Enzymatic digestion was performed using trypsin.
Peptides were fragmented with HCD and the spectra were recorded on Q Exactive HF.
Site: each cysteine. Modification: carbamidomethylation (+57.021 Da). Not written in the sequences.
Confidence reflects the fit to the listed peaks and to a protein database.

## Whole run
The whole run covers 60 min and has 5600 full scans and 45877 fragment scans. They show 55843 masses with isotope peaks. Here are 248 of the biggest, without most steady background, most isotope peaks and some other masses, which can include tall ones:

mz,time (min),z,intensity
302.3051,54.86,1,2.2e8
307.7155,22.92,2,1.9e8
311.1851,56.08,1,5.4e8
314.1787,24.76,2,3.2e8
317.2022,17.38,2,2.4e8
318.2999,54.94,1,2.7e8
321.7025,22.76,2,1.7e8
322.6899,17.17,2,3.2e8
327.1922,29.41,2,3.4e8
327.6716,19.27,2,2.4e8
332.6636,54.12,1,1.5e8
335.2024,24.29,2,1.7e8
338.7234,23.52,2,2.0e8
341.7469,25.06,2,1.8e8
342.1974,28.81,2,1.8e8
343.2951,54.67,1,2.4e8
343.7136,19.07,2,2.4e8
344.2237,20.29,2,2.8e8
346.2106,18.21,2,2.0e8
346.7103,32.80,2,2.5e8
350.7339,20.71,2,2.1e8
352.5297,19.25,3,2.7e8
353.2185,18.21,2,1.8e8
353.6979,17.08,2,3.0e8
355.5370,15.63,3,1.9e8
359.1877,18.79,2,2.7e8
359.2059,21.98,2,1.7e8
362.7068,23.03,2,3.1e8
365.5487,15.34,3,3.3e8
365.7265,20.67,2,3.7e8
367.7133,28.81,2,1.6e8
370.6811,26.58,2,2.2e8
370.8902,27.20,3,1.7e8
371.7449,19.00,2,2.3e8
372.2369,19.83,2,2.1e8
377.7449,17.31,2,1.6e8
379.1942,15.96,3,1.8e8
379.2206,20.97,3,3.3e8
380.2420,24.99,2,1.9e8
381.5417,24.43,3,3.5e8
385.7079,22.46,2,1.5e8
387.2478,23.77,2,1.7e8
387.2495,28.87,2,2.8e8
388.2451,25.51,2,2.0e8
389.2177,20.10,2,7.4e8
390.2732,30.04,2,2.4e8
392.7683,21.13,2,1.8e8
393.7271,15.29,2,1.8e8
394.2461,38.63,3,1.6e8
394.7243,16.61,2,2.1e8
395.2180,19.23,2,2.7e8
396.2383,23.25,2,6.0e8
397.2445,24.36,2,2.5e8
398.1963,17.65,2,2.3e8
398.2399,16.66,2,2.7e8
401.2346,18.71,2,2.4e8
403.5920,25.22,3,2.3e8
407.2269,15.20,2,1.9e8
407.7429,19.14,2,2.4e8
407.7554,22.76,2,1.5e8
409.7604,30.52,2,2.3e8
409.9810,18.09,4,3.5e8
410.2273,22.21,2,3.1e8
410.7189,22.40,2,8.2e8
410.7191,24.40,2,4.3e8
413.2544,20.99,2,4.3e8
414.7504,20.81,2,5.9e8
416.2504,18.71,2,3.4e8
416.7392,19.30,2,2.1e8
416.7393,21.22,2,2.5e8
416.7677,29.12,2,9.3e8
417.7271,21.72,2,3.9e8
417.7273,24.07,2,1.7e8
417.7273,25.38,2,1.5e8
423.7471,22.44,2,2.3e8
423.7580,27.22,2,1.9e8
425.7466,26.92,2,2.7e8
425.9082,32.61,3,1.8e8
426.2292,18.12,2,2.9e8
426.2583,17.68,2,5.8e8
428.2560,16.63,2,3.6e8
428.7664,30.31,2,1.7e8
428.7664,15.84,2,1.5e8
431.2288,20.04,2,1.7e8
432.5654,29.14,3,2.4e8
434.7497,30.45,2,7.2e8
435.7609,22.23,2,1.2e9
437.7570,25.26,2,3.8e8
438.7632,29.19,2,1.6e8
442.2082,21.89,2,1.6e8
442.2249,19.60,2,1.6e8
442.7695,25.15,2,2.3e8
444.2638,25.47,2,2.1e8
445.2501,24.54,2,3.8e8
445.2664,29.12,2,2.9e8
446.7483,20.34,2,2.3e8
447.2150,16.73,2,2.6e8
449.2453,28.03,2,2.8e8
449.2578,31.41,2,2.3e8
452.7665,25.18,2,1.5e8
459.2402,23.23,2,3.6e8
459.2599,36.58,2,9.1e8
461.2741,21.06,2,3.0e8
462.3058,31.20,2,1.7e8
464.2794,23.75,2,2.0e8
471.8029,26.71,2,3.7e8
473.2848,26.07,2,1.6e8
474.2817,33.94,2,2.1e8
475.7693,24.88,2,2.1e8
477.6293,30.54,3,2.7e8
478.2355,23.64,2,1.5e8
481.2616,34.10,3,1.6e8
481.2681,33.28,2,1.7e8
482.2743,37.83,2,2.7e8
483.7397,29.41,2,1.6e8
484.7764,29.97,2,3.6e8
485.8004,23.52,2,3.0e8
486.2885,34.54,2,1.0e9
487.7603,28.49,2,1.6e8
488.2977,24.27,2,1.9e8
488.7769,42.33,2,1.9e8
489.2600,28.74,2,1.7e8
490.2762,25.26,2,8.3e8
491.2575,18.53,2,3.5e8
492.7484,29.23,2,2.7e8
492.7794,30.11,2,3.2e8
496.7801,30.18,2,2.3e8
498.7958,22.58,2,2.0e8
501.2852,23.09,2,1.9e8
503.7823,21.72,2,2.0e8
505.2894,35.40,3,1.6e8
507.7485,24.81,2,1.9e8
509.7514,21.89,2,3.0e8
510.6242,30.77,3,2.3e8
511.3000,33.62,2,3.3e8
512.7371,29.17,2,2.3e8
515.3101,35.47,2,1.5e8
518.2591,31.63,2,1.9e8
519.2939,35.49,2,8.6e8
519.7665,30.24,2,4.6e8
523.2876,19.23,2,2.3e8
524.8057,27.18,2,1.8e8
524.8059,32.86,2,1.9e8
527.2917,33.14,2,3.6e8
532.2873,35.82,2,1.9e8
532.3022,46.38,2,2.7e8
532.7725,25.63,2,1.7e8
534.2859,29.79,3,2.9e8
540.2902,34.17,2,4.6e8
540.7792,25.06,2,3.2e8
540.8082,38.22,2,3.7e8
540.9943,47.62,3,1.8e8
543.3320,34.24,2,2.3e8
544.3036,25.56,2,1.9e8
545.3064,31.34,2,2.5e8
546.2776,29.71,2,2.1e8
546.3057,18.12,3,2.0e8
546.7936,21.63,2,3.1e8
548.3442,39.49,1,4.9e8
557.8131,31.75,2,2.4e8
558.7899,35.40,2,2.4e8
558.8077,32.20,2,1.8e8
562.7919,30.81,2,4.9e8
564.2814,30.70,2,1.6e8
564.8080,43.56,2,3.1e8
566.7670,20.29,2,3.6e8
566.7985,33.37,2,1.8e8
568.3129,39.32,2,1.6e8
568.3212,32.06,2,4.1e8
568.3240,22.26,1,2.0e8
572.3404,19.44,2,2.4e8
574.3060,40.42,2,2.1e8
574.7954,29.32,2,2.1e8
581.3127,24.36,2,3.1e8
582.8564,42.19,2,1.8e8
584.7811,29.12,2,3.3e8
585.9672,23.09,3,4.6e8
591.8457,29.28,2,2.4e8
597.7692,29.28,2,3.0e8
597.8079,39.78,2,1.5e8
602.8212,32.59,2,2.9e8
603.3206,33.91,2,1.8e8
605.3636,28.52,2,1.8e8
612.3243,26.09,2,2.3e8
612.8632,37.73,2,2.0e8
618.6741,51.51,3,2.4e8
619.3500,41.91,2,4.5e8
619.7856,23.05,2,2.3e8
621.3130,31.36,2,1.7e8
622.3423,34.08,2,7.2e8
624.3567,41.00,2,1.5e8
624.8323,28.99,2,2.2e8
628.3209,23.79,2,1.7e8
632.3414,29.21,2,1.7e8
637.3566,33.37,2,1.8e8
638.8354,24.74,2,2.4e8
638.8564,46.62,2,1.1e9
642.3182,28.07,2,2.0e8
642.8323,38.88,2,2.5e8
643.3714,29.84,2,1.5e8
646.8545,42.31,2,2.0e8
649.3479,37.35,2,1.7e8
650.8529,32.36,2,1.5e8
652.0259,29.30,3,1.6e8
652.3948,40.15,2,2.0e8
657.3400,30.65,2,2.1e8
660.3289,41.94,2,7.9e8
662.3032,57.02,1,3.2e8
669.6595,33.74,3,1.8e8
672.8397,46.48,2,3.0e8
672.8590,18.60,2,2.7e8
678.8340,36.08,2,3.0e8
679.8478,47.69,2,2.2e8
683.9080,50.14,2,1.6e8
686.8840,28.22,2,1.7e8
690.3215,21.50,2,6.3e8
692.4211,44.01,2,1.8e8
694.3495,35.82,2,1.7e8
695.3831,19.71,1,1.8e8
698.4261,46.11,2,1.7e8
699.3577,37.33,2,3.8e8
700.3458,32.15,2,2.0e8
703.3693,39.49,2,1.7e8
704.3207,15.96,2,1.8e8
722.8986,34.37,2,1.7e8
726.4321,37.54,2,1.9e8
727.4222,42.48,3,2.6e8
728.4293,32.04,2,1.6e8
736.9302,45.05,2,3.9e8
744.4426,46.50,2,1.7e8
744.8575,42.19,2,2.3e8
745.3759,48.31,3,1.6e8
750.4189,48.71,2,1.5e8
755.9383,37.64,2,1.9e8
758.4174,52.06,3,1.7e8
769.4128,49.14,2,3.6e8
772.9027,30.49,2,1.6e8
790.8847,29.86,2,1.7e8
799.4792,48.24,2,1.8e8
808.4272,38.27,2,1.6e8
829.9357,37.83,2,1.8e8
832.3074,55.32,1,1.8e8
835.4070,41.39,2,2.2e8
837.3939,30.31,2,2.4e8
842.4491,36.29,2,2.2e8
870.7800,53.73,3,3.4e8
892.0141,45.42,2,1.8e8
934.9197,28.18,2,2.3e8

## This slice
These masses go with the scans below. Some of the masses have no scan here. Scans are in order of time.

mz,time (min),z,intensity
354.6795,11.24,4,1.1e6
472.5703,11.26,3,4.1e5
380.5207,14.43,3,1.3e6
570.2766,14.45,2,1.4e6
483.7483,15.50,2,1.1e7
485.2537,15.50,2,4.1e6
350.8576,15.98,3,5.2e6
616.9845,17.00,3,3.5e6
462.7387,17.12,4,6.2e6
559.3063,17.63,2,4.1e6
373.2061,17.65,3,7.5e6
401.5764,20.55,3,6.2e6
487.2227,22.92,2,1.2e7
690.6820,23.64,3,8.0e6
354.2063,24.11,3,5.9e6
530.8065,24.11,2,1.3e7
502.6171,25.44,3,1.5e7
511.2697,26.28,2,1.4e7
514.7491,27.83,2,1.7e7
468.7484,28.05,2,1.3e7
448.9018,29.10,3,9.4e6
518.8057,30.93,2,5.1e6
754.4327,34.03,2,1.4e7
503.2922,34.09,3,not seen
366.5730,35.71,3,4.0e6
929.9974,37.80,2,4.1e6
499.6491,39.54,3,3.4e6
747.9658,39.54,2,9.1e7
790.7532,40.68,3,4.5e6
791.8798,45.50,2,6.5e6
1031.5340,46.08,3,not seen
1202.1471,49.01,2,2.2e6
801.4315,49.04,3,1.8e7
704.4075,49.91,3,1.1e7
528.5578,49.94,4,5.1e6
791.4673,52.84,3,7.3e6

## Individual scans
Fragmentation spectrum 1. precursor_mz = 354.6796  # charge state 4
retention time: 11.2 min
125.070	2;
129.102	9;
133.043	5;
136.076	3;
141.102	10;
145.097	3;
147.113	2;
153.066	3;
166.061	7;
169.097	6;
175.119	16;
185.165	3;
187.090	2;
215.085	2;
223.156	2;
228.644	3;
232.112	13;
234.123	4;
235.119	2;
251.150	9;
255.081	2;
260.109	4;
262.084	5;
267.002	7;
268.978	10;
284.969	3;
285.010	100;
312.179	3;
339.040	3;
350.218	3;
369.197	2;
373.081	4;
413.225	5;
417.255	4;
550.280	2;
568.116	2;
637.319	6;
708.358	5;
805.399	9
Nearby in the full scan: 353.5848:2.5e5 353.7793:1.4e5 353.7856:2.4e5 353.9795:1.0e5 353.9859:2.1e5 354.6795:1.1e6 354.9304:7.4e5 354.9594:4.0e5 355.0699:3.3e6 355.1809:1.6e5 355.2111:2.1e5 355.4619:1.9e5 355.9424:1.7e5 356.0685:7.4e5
Peak labels: 175.119 y1 | 312.179 y2 | 413.225 y3 | 550.280 y4 | 637.319 y5 | 805.399 y7 | 262.084 b2 | 708.358 b6 | 133.043 imm(C(cam))
Assignment: TCVLHPASHTHR (99%)

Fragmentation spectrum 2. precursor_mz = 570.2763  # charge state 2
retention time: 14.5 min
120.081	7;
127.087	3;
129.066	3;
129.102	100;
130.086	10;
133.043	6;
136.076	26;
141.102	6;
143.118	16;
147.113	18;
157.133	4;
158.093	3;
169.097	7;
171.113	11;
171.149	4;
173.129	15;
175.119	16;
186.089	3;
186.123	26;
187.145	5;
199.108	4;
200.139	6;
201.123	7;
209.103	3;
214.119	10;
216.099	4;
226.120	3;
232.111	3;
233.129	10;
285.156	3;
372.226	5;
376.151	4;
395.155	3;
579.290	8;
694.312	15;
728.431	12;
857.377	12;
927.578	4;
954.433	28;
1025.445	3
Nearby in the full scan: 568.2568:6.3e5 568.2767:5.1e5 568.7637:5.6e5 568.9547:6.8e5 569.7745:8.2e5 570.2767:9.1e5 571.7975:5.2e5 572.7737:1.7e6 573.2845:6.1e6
Peak labels: 175.119 y1 | 579.290 y5 | 694.312 y6 | 857.377 y7 | 954.433 y8 | 186.123 b2 | 158.093 y1-NH3 | 169.097 b2-NH3 | 376.151 internal PYD | 136.076 imm(Y)
Assignment: GKPYDYSGPR (99%)

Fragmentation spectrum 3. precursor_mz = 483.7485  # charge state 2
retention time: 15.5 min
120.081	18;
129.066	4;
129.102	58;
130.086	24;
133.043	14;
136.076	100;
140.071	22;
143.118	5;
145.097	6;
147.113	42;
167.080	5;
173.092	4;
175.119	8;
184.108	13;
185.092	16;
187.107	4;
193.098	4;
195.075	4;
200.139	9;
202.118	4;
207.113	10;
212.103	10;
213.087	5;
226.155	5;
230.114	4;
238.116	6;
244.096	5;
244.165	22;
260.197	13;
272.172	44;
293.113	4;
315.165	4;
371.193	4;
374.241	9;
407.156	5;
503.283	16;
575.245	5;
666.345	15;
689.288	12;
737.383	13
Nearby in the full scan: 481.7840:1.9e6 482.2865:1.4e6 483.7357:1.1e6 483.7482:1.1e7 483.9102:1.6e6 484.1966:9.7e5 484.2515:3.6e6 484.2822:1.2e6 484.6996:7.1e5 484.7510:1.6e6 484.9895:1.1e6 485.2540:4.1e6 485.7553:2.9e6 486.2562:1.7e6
Peak labels: 147.113 y1 | 260.197 y2 | 374.241 y3 | 503.283 y4 | 666.345 y5 | 737.383 y6 | 230.114 b2 | 129.102 y1-H2O | 130.086 y1-NH3 | 212.103 b2-H2O | 213.087 b2-NH3 | 575.245 b5-H2O | 689.288 b6-H2O | 202.118 a2 | 145.097 internal TA-CO | 173.092 internal TA | 293.113 internal YE | 407.156 internal YEN | 136.076 imm(Y)
Assignment: QTAYENLK (99%)

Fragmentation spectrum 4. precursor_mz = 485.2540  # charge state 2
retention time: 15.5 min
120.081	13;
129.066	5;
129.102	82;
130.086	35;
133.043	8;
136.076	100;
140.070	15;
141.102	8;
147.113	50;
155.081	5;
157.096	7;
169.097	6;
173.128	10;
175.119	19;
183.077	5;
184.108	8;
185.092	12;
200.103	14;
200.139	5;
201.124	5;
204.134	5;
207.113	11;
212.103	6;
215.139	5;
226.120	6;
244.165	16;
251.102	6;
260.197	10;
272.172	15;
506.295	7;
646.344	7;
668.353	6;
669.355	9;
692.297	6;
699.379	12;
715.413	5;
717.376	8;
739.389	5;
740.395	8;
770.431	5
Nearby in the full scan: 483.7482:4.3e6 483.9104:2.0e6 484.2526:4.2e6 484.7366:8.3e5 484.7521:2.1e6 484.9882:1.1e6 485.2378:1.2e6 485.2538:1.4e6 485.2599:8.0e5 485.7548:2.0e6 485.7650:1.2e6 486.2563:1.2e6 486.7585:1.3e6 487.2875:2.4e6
Peak labels: 147.113 y1 | 260.197 y2 | 129.102 y1-H2O | 130.086 y1-NH3 | 212.103 b2-H2O | 136.076 imm(Y)
Assignment: QTAYENLK via the M+3 peak (45%)

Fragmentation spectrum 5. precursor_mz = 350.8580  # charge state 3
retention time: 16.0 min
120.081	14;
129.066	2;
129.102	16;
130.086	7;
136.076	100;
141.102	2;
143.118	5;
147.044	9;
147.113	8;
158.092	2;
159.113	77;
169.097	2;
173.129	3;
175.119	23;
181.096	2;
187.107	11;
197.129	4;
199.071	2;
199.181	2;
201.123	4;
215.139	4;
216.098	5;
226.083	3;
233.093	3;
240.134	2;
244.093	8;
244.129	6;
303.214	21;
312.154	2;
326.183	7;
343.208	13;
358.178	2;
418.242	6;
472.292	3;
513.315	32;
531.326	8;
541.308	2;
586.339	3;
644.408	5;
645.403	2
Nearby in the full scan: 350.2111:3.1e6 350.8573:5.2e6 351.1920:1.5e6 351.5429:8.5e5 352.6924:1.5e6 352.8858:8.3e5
Peak labels: 175.119 y1 | 303.214 y2 | 418.242 y3 | 531.326 y4 | 644.408 y5 | 158.092 y1-NH3 | 513.315 y4-H2O | 216.098 internal NE-CO | 226.083 internal NE-H2O | 244.093 internal NE | 244.129 internal DK | 136.076 imm(Y)
Assignment: YNEILDKR (99%)

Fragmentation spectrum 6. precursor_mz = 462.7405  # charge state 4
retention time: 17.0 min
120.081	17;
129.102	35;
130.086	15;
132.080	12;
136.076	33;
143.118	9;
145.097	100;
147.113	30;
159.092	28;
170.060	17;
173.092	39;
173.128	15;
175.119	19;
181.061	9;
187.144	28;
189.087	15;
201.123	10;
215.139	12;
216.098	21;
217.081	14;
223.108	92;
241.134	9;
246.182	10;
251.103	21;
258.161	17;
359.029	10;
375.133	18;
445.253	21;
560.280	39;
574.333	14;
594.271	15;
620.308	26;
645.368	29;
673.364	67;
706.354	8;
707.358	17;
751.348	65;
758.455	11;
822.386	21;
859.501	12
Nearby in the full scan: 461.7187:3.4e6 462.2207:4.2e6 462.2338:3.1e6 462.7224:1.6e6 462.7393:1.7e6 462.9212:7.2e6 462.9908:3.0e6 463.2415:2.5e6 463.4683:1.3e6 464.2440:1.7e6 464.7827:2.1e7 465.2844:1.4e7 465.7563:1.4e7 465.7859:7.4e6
Peak labels: 175.119 y1 | 216.098 b2 | 136.076 imm(Y)
Assignment: SQVTIEYDDNRRPVR (60%)

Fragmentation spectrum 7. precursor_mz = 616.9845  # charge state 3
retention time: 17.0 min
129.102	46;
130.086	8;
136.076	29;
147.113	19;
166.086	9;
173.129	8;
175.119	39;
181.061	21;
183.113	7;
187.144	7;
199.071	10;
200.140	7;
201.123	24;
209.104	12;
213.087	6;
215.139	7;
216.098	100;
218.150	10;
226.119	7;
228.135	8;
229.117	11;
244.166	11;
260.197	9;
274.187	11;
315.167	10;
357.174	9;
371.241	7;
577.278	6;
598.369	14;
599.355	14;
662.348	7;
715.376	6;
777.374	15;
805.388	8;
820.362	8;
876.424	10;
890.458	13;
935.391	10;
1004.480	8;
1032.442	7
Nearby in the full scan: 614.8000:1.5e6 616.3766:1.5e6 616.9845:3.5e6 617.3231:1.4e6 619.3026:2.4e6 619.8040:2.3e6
Peak labels: 175.119 y1 | 274.187 y2 | 371.241 y3 | 216.098 b2 | 315.167 b3 | 199.071 b2-NH3 | 136.076 imm(Y)
Assignment: SQVTIEYDDNRRPVR via the M+1 peak (60%)

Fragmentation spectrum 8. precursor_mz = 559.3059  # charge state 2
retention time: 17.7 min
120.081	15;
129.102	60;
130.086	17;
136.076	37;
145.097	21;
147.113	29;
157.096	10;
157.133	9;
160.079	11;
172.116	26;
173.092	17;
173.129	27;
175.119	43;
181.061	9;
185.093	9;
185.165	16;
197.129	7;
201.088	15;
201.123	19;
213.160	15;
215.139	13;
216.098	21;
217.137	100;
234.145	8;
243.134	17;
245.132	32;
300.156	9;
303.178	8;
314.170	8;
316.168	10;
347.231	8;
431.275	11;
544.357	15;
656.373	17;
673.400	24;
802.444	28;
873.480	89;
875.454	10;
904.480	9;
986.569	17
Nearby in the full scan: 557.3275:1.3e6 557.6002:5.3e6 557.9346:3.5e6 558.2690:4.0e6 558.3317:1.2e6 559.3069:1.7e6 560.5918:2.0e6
Peak labels: 175.119 y1 | 303.178 y2 | 431.275 y3 | 544.357 y4 | 673.400 y5 | 802.444 y6 | 873.480 y7 | 986.569 y8 | 245.132 b2 | 316.168 b3 | 656.373 y5-NH3 | 217.137 a2 | 173.092 internal AE-CO | 201.088 internal AE | 215.139 internal EL-CO | 243.134 internal EL | 314.170 internal LAE
Assignment: MLAEELKQR (99%)

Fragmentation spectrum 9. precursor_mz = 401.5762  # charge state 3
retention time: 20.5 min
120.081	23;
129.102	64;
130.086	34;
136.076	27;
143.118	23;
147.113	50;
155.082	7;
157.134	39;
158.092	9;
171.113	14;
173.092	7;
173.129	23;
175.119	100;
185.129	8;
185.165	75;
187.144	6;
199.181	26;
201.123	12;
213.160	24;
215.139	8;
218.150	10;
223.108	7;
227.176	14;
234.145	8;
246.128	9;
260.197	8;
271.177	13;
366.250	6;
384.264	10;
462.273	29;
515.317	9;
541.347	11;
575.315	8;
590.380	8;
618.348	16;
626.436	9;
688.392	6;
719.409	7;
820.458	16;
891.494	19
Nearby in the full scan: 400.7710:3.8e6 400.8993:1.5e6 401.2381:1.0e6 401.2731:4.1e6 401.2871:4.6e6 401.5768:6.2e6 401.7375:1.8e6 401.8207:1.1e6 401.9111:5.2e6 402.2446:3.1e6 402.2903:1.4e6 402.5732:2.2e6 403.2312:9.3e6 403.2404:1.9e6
Peak labels: 147.113 y1 | 218.150 y2 | 462.273 y4 | 719.409 y6 | 820.458 y7 | 891.494 y8 | 213.160 b2 | 129.102 y1-H2O | 130.086 y1-NH3 | 201.123 y2-NH3 | 185.165 a2 | 120.081 imm(F)
Assignment: VLVATEKPFAK (99%)

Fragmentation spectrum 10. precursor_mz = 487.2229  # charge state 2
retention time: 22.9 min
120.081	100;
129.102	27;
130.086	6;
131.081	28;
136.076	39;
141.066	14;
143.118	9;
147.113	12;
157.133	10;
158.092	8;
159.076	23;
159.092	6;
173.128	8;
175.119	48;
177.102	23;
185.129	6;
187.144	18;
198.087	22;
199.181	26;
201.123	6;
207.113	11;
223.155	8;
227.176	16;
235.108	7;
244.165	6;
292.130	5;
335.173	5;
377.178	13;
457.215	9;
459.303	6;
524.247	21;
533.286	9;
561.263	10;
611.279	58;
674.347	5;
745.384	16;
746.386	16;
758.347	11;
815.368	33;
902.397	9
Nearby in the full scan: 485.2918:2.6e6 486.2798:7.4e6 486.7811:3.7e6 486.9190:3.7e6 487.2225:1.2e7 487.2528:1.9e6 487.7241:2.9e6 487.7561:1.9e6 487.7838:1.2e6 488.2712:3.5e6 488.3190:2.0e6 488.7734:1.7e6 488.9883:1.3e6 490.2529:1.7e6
Peak labels: 175.119 y1 | 377.178 y3 | 524.247 y4 | 611.279 y5 | 758.347 y6 | 815.368 y7 | 902.397 y8 | 159.076 b2 | 158.092 y1-NH3 | 141.066 b2-H2O | 198.087 b3-H2O | 131.081 a2 | 207.113 internal FS-CO | 235.108 internal FS | 292.130 internal SGF | 120.081 imm(F)
Assignment: ASGFSFSDR (75%)

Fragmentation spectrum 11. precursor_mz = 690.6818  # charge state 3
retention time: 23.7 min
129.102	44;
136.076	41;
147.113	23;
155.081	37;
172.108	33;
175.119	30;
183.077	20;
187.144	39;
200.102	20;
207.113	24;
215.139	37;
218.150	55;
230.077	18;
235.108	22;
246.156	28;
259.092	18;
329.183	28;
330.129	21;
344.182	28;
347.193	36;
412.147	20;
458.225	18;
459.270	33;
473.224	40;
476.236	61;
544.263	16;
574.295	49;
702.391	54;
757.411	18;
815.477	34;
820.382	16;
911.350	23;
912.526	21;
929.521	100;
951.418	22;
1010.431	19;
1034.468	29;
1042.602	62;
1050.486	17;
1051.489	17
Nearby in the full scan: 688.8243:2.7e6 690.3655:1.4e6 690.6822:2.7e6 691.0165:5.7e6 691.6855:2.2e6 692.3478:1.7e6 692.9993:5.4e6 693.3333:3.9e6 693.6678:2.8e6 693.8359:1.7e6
Peak labels: 175.119 y1 | 459.270 y4 | 574.295 y5 | 702.391 y6 | 815.477 y7 | 929.521 y8 | 1042.602 y9 | 757.411 y15++ | 200.102 b2 | 183.077 b2-NH3 | 412.147 b4-NH3 | 911.350 b10-H2O | 1010.431 b11-H2O | 172.108 a2 | 230.077 internal DN
Assignment: QADNQGSGGNVINLKDNLGR (90%)

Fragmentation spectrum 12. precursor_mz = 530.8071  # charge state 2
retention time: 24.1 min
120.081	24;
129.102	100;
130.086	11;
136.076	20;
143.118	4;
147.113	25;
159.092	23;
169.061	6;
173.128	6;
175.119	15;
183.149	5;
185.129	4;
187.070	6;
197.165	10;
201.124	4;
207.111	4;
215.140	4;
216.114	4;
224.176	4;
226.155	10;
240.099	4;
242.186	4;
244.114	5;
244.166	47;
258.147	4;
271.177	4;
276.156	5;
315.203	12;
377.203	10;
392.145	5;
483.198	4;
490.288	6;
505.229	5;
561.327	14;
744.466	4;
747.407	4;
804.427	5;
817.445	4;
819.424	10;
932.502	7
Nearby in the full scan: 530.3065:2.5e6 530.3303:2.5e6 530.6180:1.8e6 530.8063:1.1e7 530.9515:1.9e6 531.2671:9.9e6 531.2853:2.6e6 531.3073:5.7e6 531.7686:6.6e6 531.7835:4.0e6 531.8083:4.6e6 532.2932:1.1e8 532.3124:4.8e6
Peak labels: 147.113 y1 | 244.166 y2 | 315.203 y3 | 819.424 y7 | 932.502 y8 | 242.186 b2 | 817.445 b7 | 129.102 y1-H2O | 130.086 y1-NH3 | 226.155 y2-H2O | 224.176 b2-H2O | 392.145 internal FDE | 505.229 internal LFDE | 120.081 imm(F)
Assignment: KLFDEIAPK (99%)
Probable second peptide in the scan: EGAGWALTEK (2+, m/z 531.27): 187.070 b2 | 276.156 y2 | 377.203 y3 | 490.288 y4 | 561.327 y5 | 747.407 y6 | 804.427 y7

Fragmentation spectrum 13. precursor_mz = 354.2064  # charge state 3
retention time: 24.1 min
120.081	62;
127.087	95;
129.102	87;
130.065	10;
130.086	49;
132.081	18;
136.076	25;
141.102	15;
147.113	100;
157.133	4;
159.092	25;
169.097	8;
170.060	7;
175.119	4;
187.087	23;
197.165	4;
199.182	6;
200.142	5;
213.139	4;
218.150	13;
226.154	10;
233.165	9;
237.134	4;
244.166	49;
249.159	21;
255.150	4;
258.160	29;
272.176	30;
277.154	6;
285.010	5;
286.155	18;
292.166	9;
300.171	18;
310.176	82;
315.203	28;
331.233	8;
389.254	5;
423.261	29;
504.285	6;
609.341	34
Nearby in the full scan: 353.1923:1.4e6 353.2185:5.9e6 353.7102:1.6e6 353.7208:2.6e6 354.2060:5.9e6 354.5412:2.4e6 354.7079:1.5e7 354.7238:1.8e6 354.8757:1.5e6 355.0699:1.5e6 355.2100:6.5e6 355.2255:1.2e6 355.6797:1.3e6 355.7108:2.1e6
Same neutral mass as scan 12, at another charge and at about the same time. The peaks in common include scan 12's y1, y2 and y3.
Peak labels: 147.113 y1 | 244.166 y2 | 315.203 y3 | 389.254 b3 | 504.285 b4 | 129.102 y1-H2O | 130.086 y1-NH3 | 226.154 y2-H2O | 120.081 imm(F)
Assignment: KLFDEIAPK (99%)

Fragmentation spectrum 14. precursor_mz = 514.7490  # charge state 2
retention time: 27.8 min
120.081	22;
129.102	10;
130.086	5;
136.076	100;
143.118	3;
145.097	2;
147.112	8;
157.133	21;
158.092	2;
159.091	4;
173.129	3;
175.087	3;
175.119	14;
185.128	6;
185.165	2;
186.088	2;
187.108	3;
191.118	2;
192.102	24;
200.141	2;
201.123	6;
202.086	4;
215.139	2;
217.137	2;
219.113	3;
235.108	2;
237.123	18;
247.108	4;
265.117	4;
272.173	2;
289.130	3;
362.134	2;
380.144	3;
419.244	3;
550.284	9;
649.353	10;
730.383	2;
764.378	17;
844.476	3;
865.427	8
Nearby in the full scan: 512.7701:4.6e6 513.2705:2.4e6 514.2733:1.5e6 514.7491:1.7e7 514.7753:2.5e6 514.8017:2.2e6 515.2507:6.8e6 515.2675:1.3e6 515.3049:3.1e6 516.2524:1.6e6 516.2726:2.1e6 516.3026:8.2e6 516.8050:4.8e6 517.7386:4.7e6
Peak labels: 175.119 y1 | 419.244 y3 | 550.284 y4 | 649.353 y5 | 764.378 y6 | 865.427 y7 | 265.117 b2 | 380.144 b3 | 158.092 y1-NH3 | 289.130 y2-NH3 | 247.108 b2-H2O | 362.134 b3-H2O | 237.123 a2 | 136.076 imm(Y)
Assignment: YTDVMLMR (99%)

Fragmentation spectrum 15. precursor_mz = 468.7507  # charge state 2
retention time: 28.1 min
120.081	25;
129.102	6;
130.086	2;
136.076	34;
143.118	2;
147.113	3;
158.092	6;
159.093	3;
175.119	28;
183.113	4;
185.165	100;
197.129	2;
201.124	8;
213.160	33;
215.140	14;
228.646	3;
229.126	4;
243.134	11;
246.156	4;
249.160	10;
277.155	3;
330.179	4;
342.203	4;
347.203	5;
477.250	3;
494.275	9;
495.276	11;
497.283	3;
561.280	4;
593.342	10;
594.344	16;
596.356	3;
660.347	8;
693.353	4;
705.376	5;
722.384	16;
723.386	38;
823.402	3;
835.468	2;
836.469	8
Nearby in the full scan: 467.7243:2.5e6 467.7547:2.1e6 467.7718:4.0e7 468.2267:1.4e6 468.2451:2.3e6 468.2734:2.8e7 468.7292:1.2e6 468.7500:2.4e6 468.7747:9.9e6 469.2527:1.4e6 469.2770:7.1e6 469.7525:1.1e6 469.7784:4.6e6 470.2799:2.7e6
Peak labels: 175.119 y1 | 561.280 y4 | 660.347 y5 | 823.402 y6 | 277.155 b2 | 158.092 y1-NH3 | 249.160 a2 | 136.076 imm(Y) | 159.093 imm(W)
Assignment: LYVEAWR (65%)
Probable second peptide in the scan: VLEVFTAR (2+, m/z 467.77): 213.160 b2 | 246.156 y2 | 342.203 b3 | 347.203 y3 | 494.275 y4 | 593.342 y5 | 722.384 y6 | 835.468 y7

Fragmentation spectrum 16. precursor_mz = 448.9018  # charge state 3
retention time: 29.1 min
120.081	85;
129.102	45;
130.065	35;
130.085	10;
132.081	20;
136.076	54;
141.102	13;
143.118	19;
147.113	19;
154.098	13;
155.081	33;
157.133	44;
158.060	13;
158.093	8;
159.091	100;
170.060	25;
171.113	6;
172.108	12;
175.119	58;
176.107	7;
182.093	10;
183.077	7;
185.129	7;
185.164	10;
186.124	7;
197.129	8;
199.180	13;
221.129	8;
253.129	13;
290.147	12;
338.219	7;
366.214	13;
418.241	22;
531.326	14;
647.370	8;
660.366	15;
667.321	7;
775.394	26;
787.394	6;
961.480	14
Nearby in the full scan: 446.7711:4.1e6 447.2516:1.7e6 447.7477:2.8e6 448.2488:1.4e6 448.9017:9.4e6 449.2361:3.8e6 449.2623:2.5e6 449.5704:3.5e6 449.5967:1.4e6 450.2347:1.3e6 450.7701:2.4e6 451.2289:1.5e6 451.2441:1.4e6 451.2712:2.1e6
Peak labels: 175.119 y1 | 290.147 y2 | 418.241 y3 | 531.326 y4 | 660.366 y5 | 775.394 y6 | 961.480 y7 | 158.093 y1-NH3 | 182.093 b2-H2O | 183.077 b2-NH3 | 253.129 b3-H2O | 366.214 b4-H2O | 667.321 b6-H2O | 172.108 a2 | 159.091 imm(W)
Assignment: QAAIWDELKDR (99%)

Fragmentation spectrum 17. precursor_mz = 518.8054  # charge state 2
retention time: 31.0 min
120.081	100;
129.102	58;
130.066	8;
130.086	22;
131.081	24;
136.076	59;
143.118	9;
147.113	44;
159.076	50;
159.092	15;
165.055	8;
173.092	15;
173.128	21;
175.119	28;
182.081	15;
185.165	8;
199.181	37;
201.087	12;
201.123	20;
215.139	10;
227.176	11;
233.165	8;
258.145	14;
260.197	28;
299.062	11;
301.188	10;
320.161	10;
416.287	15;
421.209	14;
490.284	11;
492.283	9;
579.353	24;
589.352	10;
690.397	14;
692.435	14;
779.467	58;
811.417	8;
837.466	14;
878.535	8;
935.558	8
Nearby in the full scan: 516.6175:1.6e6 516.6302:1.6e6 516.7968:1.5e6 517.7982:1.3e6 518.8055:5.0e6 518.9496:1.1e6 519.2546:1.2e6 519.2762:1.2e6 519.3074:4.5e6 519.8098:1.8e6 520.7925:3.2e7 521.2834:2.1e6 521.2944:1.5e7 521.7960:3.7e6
Peak labels: 147.113 y1 | 260.197 y2 | 416.287 y4 | 579.353 y5 | 692.435 y6 | 779.467 y7 | 878.535 y8 | 935.558 y9 | 159.076 b2 | 258.145 b3 | 129.102 y1-H2O | 130.086 y1-NH3 | 131.081 a2 | 173.128 internal SL-CO | 201.123 internal SL | 320.161 internal YGV | 421.209 internal SLYG | 136.076 imm(Y)
Assignment: TGVSLYGVIK (99%)

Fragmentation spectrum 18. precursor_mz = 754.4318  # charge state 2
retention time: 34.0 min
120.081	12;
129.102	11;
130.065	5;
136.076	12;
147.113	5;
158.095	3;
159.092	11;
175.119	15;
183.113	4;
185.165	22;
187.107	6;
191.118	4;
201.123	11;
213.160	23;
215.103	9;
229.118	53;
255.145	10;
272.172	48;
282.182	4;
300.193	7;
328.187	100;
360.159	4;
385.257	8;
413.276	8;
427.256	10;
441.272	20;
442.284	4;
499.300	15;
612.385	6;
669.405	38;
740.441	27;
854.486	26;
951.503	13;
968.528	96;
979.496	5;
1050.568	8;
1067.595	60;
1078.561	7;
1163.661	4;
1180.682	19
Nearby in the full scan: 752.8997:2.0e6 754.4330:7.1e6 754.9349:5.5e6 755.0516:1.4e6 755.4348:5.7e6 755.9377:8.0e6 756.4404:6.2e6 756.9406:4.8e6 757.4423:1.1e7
Peak labels: 175.119 y1 | 272.172 y2 | 385.257 y3 | 499.300 y4 | 612.385 y5 | 669.405 y6 | 740.441 y7 | 854.486 y8 | 968.528 y9 | 1067.595 y10 | 1180.682 y11 | 229.118 b2 | 328.187 b3 | 441.272 b4 | 158.095 y1-NH3 | 255.145 y2-NH3 | 951.503 y9-NH3 | 1050.568 y10-NH3 | 1163.661 y11-NH3 | 201.123 a2 | 300.193 a3 | 413.276 a4 | 185.165 internal VL-CO | 187.107 internal DV-CO | 213.160 internal VL | 215.103 internal DV | 427.256 internal DVLV
Assignment: IDVLVNNAGINIPR (99%)

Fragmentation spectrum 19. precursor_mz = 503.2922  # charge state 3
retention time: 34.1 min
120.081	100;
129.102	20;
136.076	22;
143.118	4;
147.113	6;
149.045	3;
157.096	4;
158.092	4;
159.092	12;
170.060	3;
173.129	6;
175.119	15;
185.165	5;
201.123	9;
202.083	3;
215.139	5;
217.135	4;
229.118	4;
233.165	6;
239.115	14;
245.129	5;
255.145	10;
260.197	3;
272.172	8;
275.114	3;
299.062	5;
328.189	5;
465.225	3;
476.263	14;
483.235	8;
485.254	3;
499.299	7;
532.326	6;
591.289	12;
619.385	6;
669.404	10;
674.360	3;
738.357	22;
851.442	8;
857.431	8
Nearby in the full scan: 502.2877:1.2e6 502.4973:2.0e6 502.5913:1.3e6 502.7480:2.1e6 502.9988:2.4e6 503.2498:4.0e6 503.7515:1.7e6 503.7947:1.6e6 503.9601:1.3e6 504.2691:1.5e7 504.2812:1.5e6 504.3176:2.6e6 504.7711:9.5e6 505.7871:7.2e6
Same neutral mass as scan 18, in a different charge state and at about the same time. Shared peaks include that scan's b2, b3, y1, y2, y4 and y6.
Peak labels: 175.119 y1 | 272.172 y2 | 499.299 y4 | 669.404 y6 | 229.118 b2 | 328.189 b3 | 158.092 y1-NH3 | 255.145 y2-NH3 | 201.123 a2
Assignment: IDVLVNNAGINIPR (90%)
Probable second peptide in the scan: GVIFDGFPR (2+, m/z 504.27): 157.096 b2 | 476.263 y4 | 591.289 y5 | 738.357 y6 | 851.442 y7

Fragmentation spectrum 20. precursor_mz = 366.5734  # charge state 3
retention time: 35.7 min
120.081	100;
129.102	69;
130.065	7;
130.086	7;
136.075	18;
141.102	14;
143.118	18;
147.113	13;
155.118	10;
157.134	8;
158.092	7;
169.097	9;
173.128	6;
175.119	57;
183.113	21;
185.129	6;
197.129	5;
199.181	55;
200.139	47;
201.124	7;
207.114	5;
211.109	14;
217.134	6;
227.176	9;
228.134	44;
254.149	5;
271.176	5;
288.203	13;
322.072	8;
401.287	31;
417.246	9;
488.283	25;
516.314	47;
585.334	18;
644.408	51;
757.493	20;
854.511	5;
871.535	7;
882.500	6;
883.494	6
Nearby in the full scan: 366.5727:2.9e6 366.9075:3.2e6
Peak labels: 175.119 y1 | 288.203 y2 | 401.287 y3 | 516.314 y4 | 644.408 y5 | 757.493 y6 | 871.535 y7 | 227.176 b2 | 158.092 y1-NH3 | 271.176 y2-NH3 | 854.511 y7-NH3 | 199.181 a2
Assignment: LLNLKDLIR (99%)

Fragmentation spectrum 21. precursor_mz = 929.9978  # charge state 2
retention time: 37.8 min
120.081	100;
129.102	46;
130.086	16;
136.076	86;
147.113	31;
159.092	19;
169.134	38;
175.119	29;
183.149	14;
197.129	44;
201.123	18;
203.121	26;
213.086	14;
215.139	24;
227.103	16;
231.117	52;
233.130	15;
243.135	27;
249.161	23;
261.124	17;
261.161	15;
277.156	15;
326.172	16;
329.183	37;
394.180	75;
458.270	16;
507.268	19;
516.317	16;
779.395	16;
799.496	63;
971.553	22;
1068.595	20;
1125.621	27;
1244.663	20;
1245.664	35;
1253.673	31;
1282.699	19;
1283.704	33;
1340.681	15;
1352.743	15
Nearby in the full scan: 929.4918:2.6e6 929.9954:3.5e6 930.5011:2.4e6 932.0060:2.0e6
Peak labels: 147.113 y1 | 799.496 y7 | 971.553 y9 | 1068.595 y10 | 1125.621 y11 | 1253.673 y13 | 1352.743 y14 | 231.117 b2 | 394.180 b3 | 507.268 b4 | 129.102 y1-H2O | 130.086 y1-NH3 | 203.121 a2 | 197.129 internal IT-H2O | 201.123 internal TV | 213.086 internal DP | 215.139 internal IT | 227.103 internal PE | 243.135 internal EL | 249.161 internal YI-CO | 277.156 internal YI | 136.076 imm(Y)
Assignment: MVYIVGAGPGDPELITVK (90%)

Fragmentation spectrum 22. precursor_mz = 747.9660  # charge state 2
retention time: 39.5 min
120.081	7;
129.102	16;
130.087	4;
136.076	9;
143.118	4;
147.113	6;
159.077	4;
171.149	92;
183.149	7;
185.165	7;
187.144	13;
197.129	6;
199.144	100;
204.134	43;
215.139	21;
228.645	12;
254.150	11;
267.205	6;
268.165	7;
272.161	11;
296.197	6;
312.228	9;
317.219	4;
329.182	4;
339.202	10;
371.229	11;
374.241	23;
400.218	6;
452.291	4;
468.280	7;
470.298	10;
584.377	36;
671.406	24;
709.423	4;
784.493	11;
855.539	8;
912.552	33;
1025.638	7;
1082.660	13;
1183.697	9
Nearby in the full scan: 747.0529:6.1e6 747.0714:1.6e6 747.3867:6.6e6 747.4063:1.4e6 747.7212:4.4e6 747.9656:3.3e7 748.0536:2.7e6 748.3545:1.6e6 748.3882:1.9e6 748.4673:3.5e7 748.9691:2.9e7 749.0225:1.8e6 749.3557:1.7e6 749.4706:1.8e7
Peak labels: 147.113 y1 | 204.134 y2 | 317.219 y3 | 374.241 y4 | 584.377 y6 | 671.406 y7 | 784.493 y8 | 912.552 y10 | 1025.638 y11 | 1082.660 y12 | 1183.697 y13 | 199.144 b2 | 312.228 b3 | 470.298 b5 | 129.102 y1-H2O | 130.087 y1-NH3 | 452.291 b5-H2O | 171.149 a2 | 159.077 internal TG | 187.144 internal IT-CO | 197.129 internal IT-H2O | 215.139 internal IT | 254.150 internal ITG-H2O | 268.165 internal PIG | 272.161 internal ITG | 329.182 internal TGLG | 371.229 internal VITG
Assignment: VVITGLGAISPIGIGK (99%)

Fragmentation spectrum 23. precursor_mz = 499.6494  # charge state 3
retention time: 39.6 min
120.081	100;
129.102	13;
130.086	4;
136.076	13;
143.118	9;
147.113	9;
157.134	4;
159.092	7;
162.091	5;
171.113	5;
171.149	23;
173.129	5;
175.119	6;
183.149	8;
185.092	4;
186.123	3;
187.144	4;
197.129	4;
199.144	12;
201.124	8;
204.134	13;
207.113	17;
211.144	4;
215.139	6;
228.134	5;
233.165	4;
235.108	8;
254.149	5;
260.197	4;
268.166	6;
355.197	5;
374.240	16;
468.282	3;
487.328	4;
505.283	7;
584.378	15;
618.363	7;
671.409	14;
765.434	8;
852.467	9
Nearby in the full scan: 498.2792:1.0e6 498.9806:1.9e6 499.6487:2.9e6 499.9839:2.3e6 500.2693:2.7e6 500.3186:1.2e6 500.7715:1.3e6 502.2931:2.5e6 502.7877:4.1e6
Peak labels: 147.113 y1 | 204.134 y2 | 374.240 y4 | 487.328 y5 | 584.378 y6 | 671.409 y7 | 199.144 b2 | 129.102 y1-H2O | 130.086 y1-NH3 | 186.123 y2-H2O | 171.149 a2 | 228.134 internal GLG | 268.166 internal PIG | 355.197 internal SPIG
Assignment: VVITGLGAISPIGIGK via the M+2 peak (90%)

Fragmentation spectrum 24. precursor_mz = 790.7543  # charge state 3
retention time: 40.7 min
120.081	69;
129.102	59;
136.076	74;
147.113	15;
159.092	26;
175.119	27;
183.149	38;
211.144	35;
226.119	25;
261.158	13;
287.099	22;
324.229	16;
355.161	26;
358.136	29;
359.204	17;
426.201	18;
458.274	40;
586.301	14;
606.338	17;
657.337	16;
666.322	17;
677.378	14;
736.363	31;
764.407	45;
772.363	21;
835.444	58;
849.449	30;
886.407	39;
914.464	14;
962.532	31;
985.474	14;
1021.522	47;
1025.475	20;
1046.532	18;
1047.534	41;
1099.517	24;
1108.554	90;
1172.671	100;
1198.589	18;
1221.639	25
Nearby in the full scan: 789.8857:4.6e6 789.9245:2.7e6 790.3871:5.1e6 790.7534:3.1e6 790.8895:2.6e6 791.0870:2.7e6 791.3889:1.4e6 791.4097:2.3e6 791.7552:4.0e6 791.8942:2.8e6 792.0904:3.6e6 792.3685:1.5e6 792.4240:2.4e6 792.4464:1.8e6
Peak labels: 175.119 y1 | 359.204 y3 | 458.274 y4 | 736.363 y6 | 849.449 y7 | 962.532 y8 | 1172.671 y10 | 586.301 b5 | 657.337 b6 | 772.363 b7 | 886.407 b8 | 985.474 b9 | 1099.517 b10 | 1198.589 b11 | 183.149 internal PI-CO | 211.144 internal PI | 324.229 internal PII | 120.081 imm(F) | 136.076 imm(Y)
Assignment: HFTSIADNVNVPIILYDVPSR (99%)

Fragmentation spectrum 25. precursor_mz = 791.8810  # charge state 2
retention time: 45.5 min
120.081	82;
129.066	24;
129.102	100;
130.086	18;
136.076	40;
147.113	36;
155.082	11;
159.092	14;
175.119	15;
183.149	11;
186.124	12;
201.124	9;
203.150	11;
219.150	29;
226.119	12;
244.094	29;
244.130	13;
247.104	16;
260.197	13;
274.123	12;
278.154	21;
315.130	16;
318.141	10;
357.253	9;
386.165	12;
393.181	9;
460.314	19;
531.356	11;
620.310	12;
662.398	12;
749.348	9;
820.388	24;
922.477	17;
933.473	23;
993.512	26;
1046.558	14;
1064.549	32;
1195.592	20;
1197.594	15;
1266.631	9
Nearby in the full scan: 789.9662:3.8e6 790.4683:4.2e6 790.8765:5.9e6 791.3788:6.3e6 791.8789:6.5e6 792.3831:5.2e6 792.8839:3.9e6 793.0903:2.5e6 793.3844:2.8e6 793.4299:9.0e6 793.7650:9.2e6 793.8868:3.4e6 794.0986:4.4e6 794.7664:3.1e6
Peak labels: 147.113 y1 | 260.197 y2 | 460.314 y4 | 531.356 y5 | 662.398 y6 | 922.477 y8 | 993.512 y9 | 1064.549 y10 | 1195.592 y11 | 1266.631 y12 | 129.066 b2 | 244.094 b3 | 315.130 b4 | 386.165 b5 | 129.102 y1-H2O | 130.086 y1-NH3 | 274.123 internal AAM
Assignment: GADAAMAAMEMASLLK via the M+2 peak (99%)

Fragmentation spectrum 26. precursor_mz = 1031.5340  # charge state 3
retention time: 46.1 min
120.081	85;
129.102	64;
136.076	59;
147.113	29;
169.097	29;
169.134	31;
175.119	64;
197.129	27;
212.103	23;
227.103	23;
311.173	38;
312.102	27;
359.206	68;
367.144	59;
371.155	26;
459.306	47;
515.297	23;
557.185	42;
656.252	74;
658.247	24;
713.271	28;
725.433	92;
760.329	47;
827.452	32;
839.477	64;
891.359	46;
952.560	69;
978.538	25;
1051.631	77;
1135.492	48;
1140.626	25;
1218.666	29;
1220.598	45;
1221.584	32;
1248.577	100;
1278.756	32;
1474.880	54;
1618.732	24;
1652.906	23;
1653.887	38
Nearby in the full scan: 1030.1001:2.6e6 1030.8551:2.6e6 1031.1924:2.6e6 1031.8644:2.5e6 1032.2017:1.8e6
Peak labels: 175.119 y1 | 359.206 y3 | 515.297 y5 | 725.433 y7 | 839.477 y8 | 952.560 y9 | 1051.631 y10 | 1278.756 y12 | 1474.880 y14 | 760.329 b6 | 1135.492 b9 | 1248.577 b10 | 1618.732 b14 | 169.134 internal PV-CO | 197.129 internal PV | 212.103 internal NP | 311.173 internal PVN | 371.155 internal PDGT | 120.081 imm(F)
Assignment: VMREEDMPFLPDGTPVNIVLNPLGVPSR (90%)

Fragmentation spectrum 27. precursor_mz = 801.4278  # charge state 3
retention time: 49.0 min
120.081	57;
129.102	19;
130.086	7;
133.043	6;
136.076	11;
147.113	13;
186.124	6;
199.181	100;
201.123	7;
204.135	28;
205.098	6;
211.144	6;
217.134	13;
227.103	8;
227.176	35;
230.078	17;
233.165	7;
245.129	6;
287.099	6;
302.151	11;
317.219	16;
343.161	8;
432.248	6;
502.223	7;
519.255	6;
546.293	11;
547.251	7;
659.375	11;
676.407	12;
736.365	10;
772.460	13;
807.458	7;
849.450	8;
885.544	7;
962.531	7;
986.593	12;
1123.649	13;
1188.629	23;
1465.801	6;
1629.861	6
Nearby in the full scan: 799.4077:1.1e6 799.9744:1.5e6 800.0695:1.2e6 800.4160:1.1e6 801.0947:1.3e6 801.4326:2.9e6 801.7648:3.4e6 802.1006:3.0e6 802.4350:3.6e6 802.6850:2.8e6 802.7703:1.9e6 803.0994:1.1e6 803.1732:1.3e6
Peak labels: 736.365 y6 | 849.450 y7 | 962.531 y8 | 546.293 y9++ | 1188.629 y10 | 230.078 b3 | 120.081 imm(F)
Assignment: DGGVTVAISTVLTPELIEEGFVR (90%)

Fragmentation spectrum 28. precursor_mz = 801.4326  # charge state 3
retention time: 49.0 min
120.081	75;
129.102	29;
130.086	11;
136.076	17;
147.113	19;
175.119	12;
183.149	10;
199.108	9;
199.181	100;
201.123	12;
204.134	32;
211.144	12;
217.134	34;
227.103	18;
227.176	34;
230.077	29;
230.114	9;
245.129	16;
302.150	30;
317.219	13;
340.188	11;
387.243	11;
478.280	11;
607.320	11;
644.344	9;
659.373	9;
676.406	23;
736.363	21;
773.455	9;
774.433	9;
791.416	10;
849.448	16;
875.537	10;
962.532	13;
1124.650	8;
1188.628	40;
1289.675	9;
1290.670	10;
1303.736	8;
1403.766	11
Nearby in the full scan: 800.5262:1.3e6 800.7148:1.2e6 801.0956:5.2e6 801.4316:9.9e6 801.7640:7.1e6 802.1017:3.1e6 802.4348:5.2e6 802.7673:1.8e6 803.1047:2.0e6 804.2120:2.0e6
Same precursor as scan 27 and at about the same time. Shared peaks include that scan's b3, y6, y7, y8 and y10.
Peak labels: 175.119 y1 | 478.280 y4 | 607.320 y5 | 736.363 y6 | 849.448 y7 | 962.532 y8 | 1188.628 y10 | 1289.675 y11 | 230.077 b3 | 340.188 internal PEL | 120.081 imm(F) | 1290.670 y11 isotope
Assignment: DGGVTVAISTVLTPELIEEGFVR (90%)

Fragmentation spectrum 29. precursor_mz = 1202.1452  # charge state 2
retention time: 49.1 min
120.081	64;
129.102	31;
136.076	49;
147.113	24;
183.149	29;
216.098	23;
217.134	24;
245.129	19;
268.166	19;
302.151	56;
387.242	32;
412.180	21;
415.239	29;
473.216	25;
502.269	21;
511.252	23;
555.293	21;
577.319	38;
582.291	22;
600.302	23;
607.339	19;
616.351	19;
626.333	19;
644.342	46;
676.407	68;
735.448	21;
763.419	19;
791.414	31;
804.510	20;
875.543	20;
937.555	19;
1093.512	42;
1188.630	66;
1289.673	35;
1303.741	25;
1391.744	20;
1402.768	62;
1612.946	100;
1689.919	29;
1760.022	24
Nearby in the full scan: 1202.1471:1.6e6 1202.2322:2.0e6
Peak labels: 1188.630 y10 | 1289.673 y11 | 1402.768 y12 | 1689.919 y15 | 600.302 b7 | 412.180 b5-H2O | 511.252 b6-H2O | 582.291 b7-H2O | 120.081 imm(F)
Assignment: DGGVTVAISTVLTPELIEEGFVR via the M+1 peak (60%)

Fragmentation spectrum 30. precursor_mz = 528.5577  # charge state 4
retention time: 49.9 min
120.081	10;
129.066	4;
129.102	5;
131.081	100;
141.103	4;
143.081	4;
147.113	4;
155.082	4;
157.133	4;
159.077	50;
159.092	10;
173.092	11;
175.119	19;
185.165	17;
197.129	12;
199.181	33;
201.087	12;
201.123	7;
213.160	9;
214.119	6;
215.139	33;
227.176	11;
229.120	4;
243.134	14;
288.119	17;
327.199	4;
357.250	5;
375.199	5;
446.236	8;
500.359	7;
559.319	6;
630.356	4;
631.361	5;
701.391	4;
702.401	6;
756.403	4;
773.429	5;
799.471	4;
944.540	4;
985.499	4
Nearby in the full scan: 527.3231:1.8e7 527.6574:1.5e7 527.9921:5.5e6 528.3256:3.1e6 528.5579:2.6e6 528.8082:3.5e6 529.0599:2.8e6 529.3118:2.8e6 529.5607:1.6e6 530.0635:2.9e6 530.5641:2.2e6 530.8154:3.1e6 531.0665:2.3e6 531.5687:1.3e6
Peak labels: 175.119 y1 | 500.359 y4 | 799.471 y13++ | 159.077 b2 | 288.119 b3 | 131.081 a2 | 173.092 internal AE-CO | 199.181 internal II-CO | 201.087 internal AE | 201.123 internal LD-CO | 215.139 internal EI-CO | 227.176 internal II | 229.120 internal LD | 243.134 internal EI
Assignment: SAEIILDDLEKLRDVLLR (90%)
Probable second peptide in the scan: VLAAALVGIAAALAAER (3+, m/z 527.32): 213.160 b2 | 375.199 y3 | 446.236 y4 | 559.319 y5 | 630.356 y6 | 701.391 y7

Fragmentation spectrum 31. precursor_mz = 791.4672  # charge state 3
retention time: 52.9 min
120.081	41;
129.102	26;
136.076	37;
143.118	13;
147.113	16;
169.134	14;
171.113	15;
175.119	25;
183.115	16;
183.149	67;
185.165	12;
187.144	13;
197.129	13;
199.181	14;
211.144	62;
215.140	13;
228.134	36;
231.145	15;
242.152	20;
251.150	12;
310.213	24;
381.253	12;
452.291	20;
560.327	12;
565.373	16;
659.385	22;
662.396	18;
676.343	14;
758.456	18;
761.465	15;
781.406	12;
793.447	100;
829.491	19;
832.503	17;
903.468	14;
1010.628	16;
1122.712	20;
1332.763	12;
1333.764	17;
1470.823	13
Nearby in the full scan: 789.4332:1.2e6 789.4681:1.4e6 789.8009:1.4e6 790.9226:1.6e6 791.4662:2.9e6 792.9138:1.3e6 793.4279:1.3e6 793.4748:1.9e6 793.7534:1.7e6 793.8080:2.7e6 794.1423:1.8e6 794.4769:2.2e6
Peak labels: 175.119 y1 | 659.385 y6 | 758.456 y7 | 829.491 y8 | 228.134 b2
Assignment: INPLVAAIIHNTATLAVVLNSAR via the M+1 peak (60%)

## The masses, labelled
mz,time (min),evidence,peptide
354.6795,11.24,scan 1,TCVLHPASHTHR
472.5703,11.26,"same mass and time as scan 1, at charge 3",TCVLHPASHTHR
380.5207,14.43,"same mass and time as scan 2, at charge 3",GKPYDYSGPR
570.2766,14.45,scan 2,GKPYDYSGPR
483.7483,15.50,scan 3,QTAYENLK
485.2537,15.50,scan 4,QTAYENLK via the M+3 peak (only a guess)
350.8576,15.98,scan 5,YNEILDKR
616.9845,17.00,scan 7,SQVTIEYDDNRRPVR via the M+1 peak (uncertain)
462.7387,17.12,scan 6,SQVTIEYDDNRRPVR (uncertain)
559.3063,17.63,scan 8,MLAEELKQR
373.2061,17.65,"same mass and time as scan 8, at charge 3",MLAEELKQR
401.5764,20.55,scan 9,VLVATEKPFAK
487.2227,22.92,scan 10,ASGFSFSDR (uncertain)
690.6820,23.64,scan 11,QADNQGSGGNVINLKDNLGR
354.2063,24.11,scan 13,KLFDEIAPK
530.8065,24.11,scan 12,KLFDEIAPK
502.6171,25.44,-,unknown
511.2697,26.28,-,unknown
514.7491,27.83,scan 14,YTDVMLMR
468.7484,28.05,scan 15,LYVEAWR (uncertain)
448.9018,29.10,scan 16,QAAIWDELKDR
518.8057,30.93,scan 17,TGVSLYGVIK
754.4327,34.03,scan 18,IDVLVNNAGINIPR
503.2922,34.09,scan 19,IDVLVNNAGINIPR
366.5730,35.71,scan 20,LLNLKDLIR
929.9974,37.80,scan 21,MVYIVGAGPGDPELITVK
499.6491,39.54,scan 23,VVITGLGAISPIGIGK via the M+2 peak
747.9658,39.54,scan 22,VVITGLGAISPIGIGK
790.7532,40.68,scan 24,HFTSIADNVNVPIILYDVPSR
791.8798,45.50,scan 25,GADAAMAAMEMASLLK via the M+2 peak
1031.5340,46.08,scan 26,VMREEDMPFLPDGTPVNIVLNPLGVPSR
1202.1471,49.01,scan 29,DGGVTVAISTVLTPELIEEGFVR via the M+1 peak (uncertain)
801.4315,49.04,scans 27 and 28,DGGVTVAISTVLTPELIEEGFVR
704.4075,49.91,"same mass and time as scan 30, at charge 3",SAEIILDDLEKLRDVLLR
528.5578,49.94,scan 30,SAEIILDDLEKLRDVLLR
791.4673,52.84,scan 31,INPLVAAIIHNTATLAVVLNSAR via the M+1 peak (uncertain)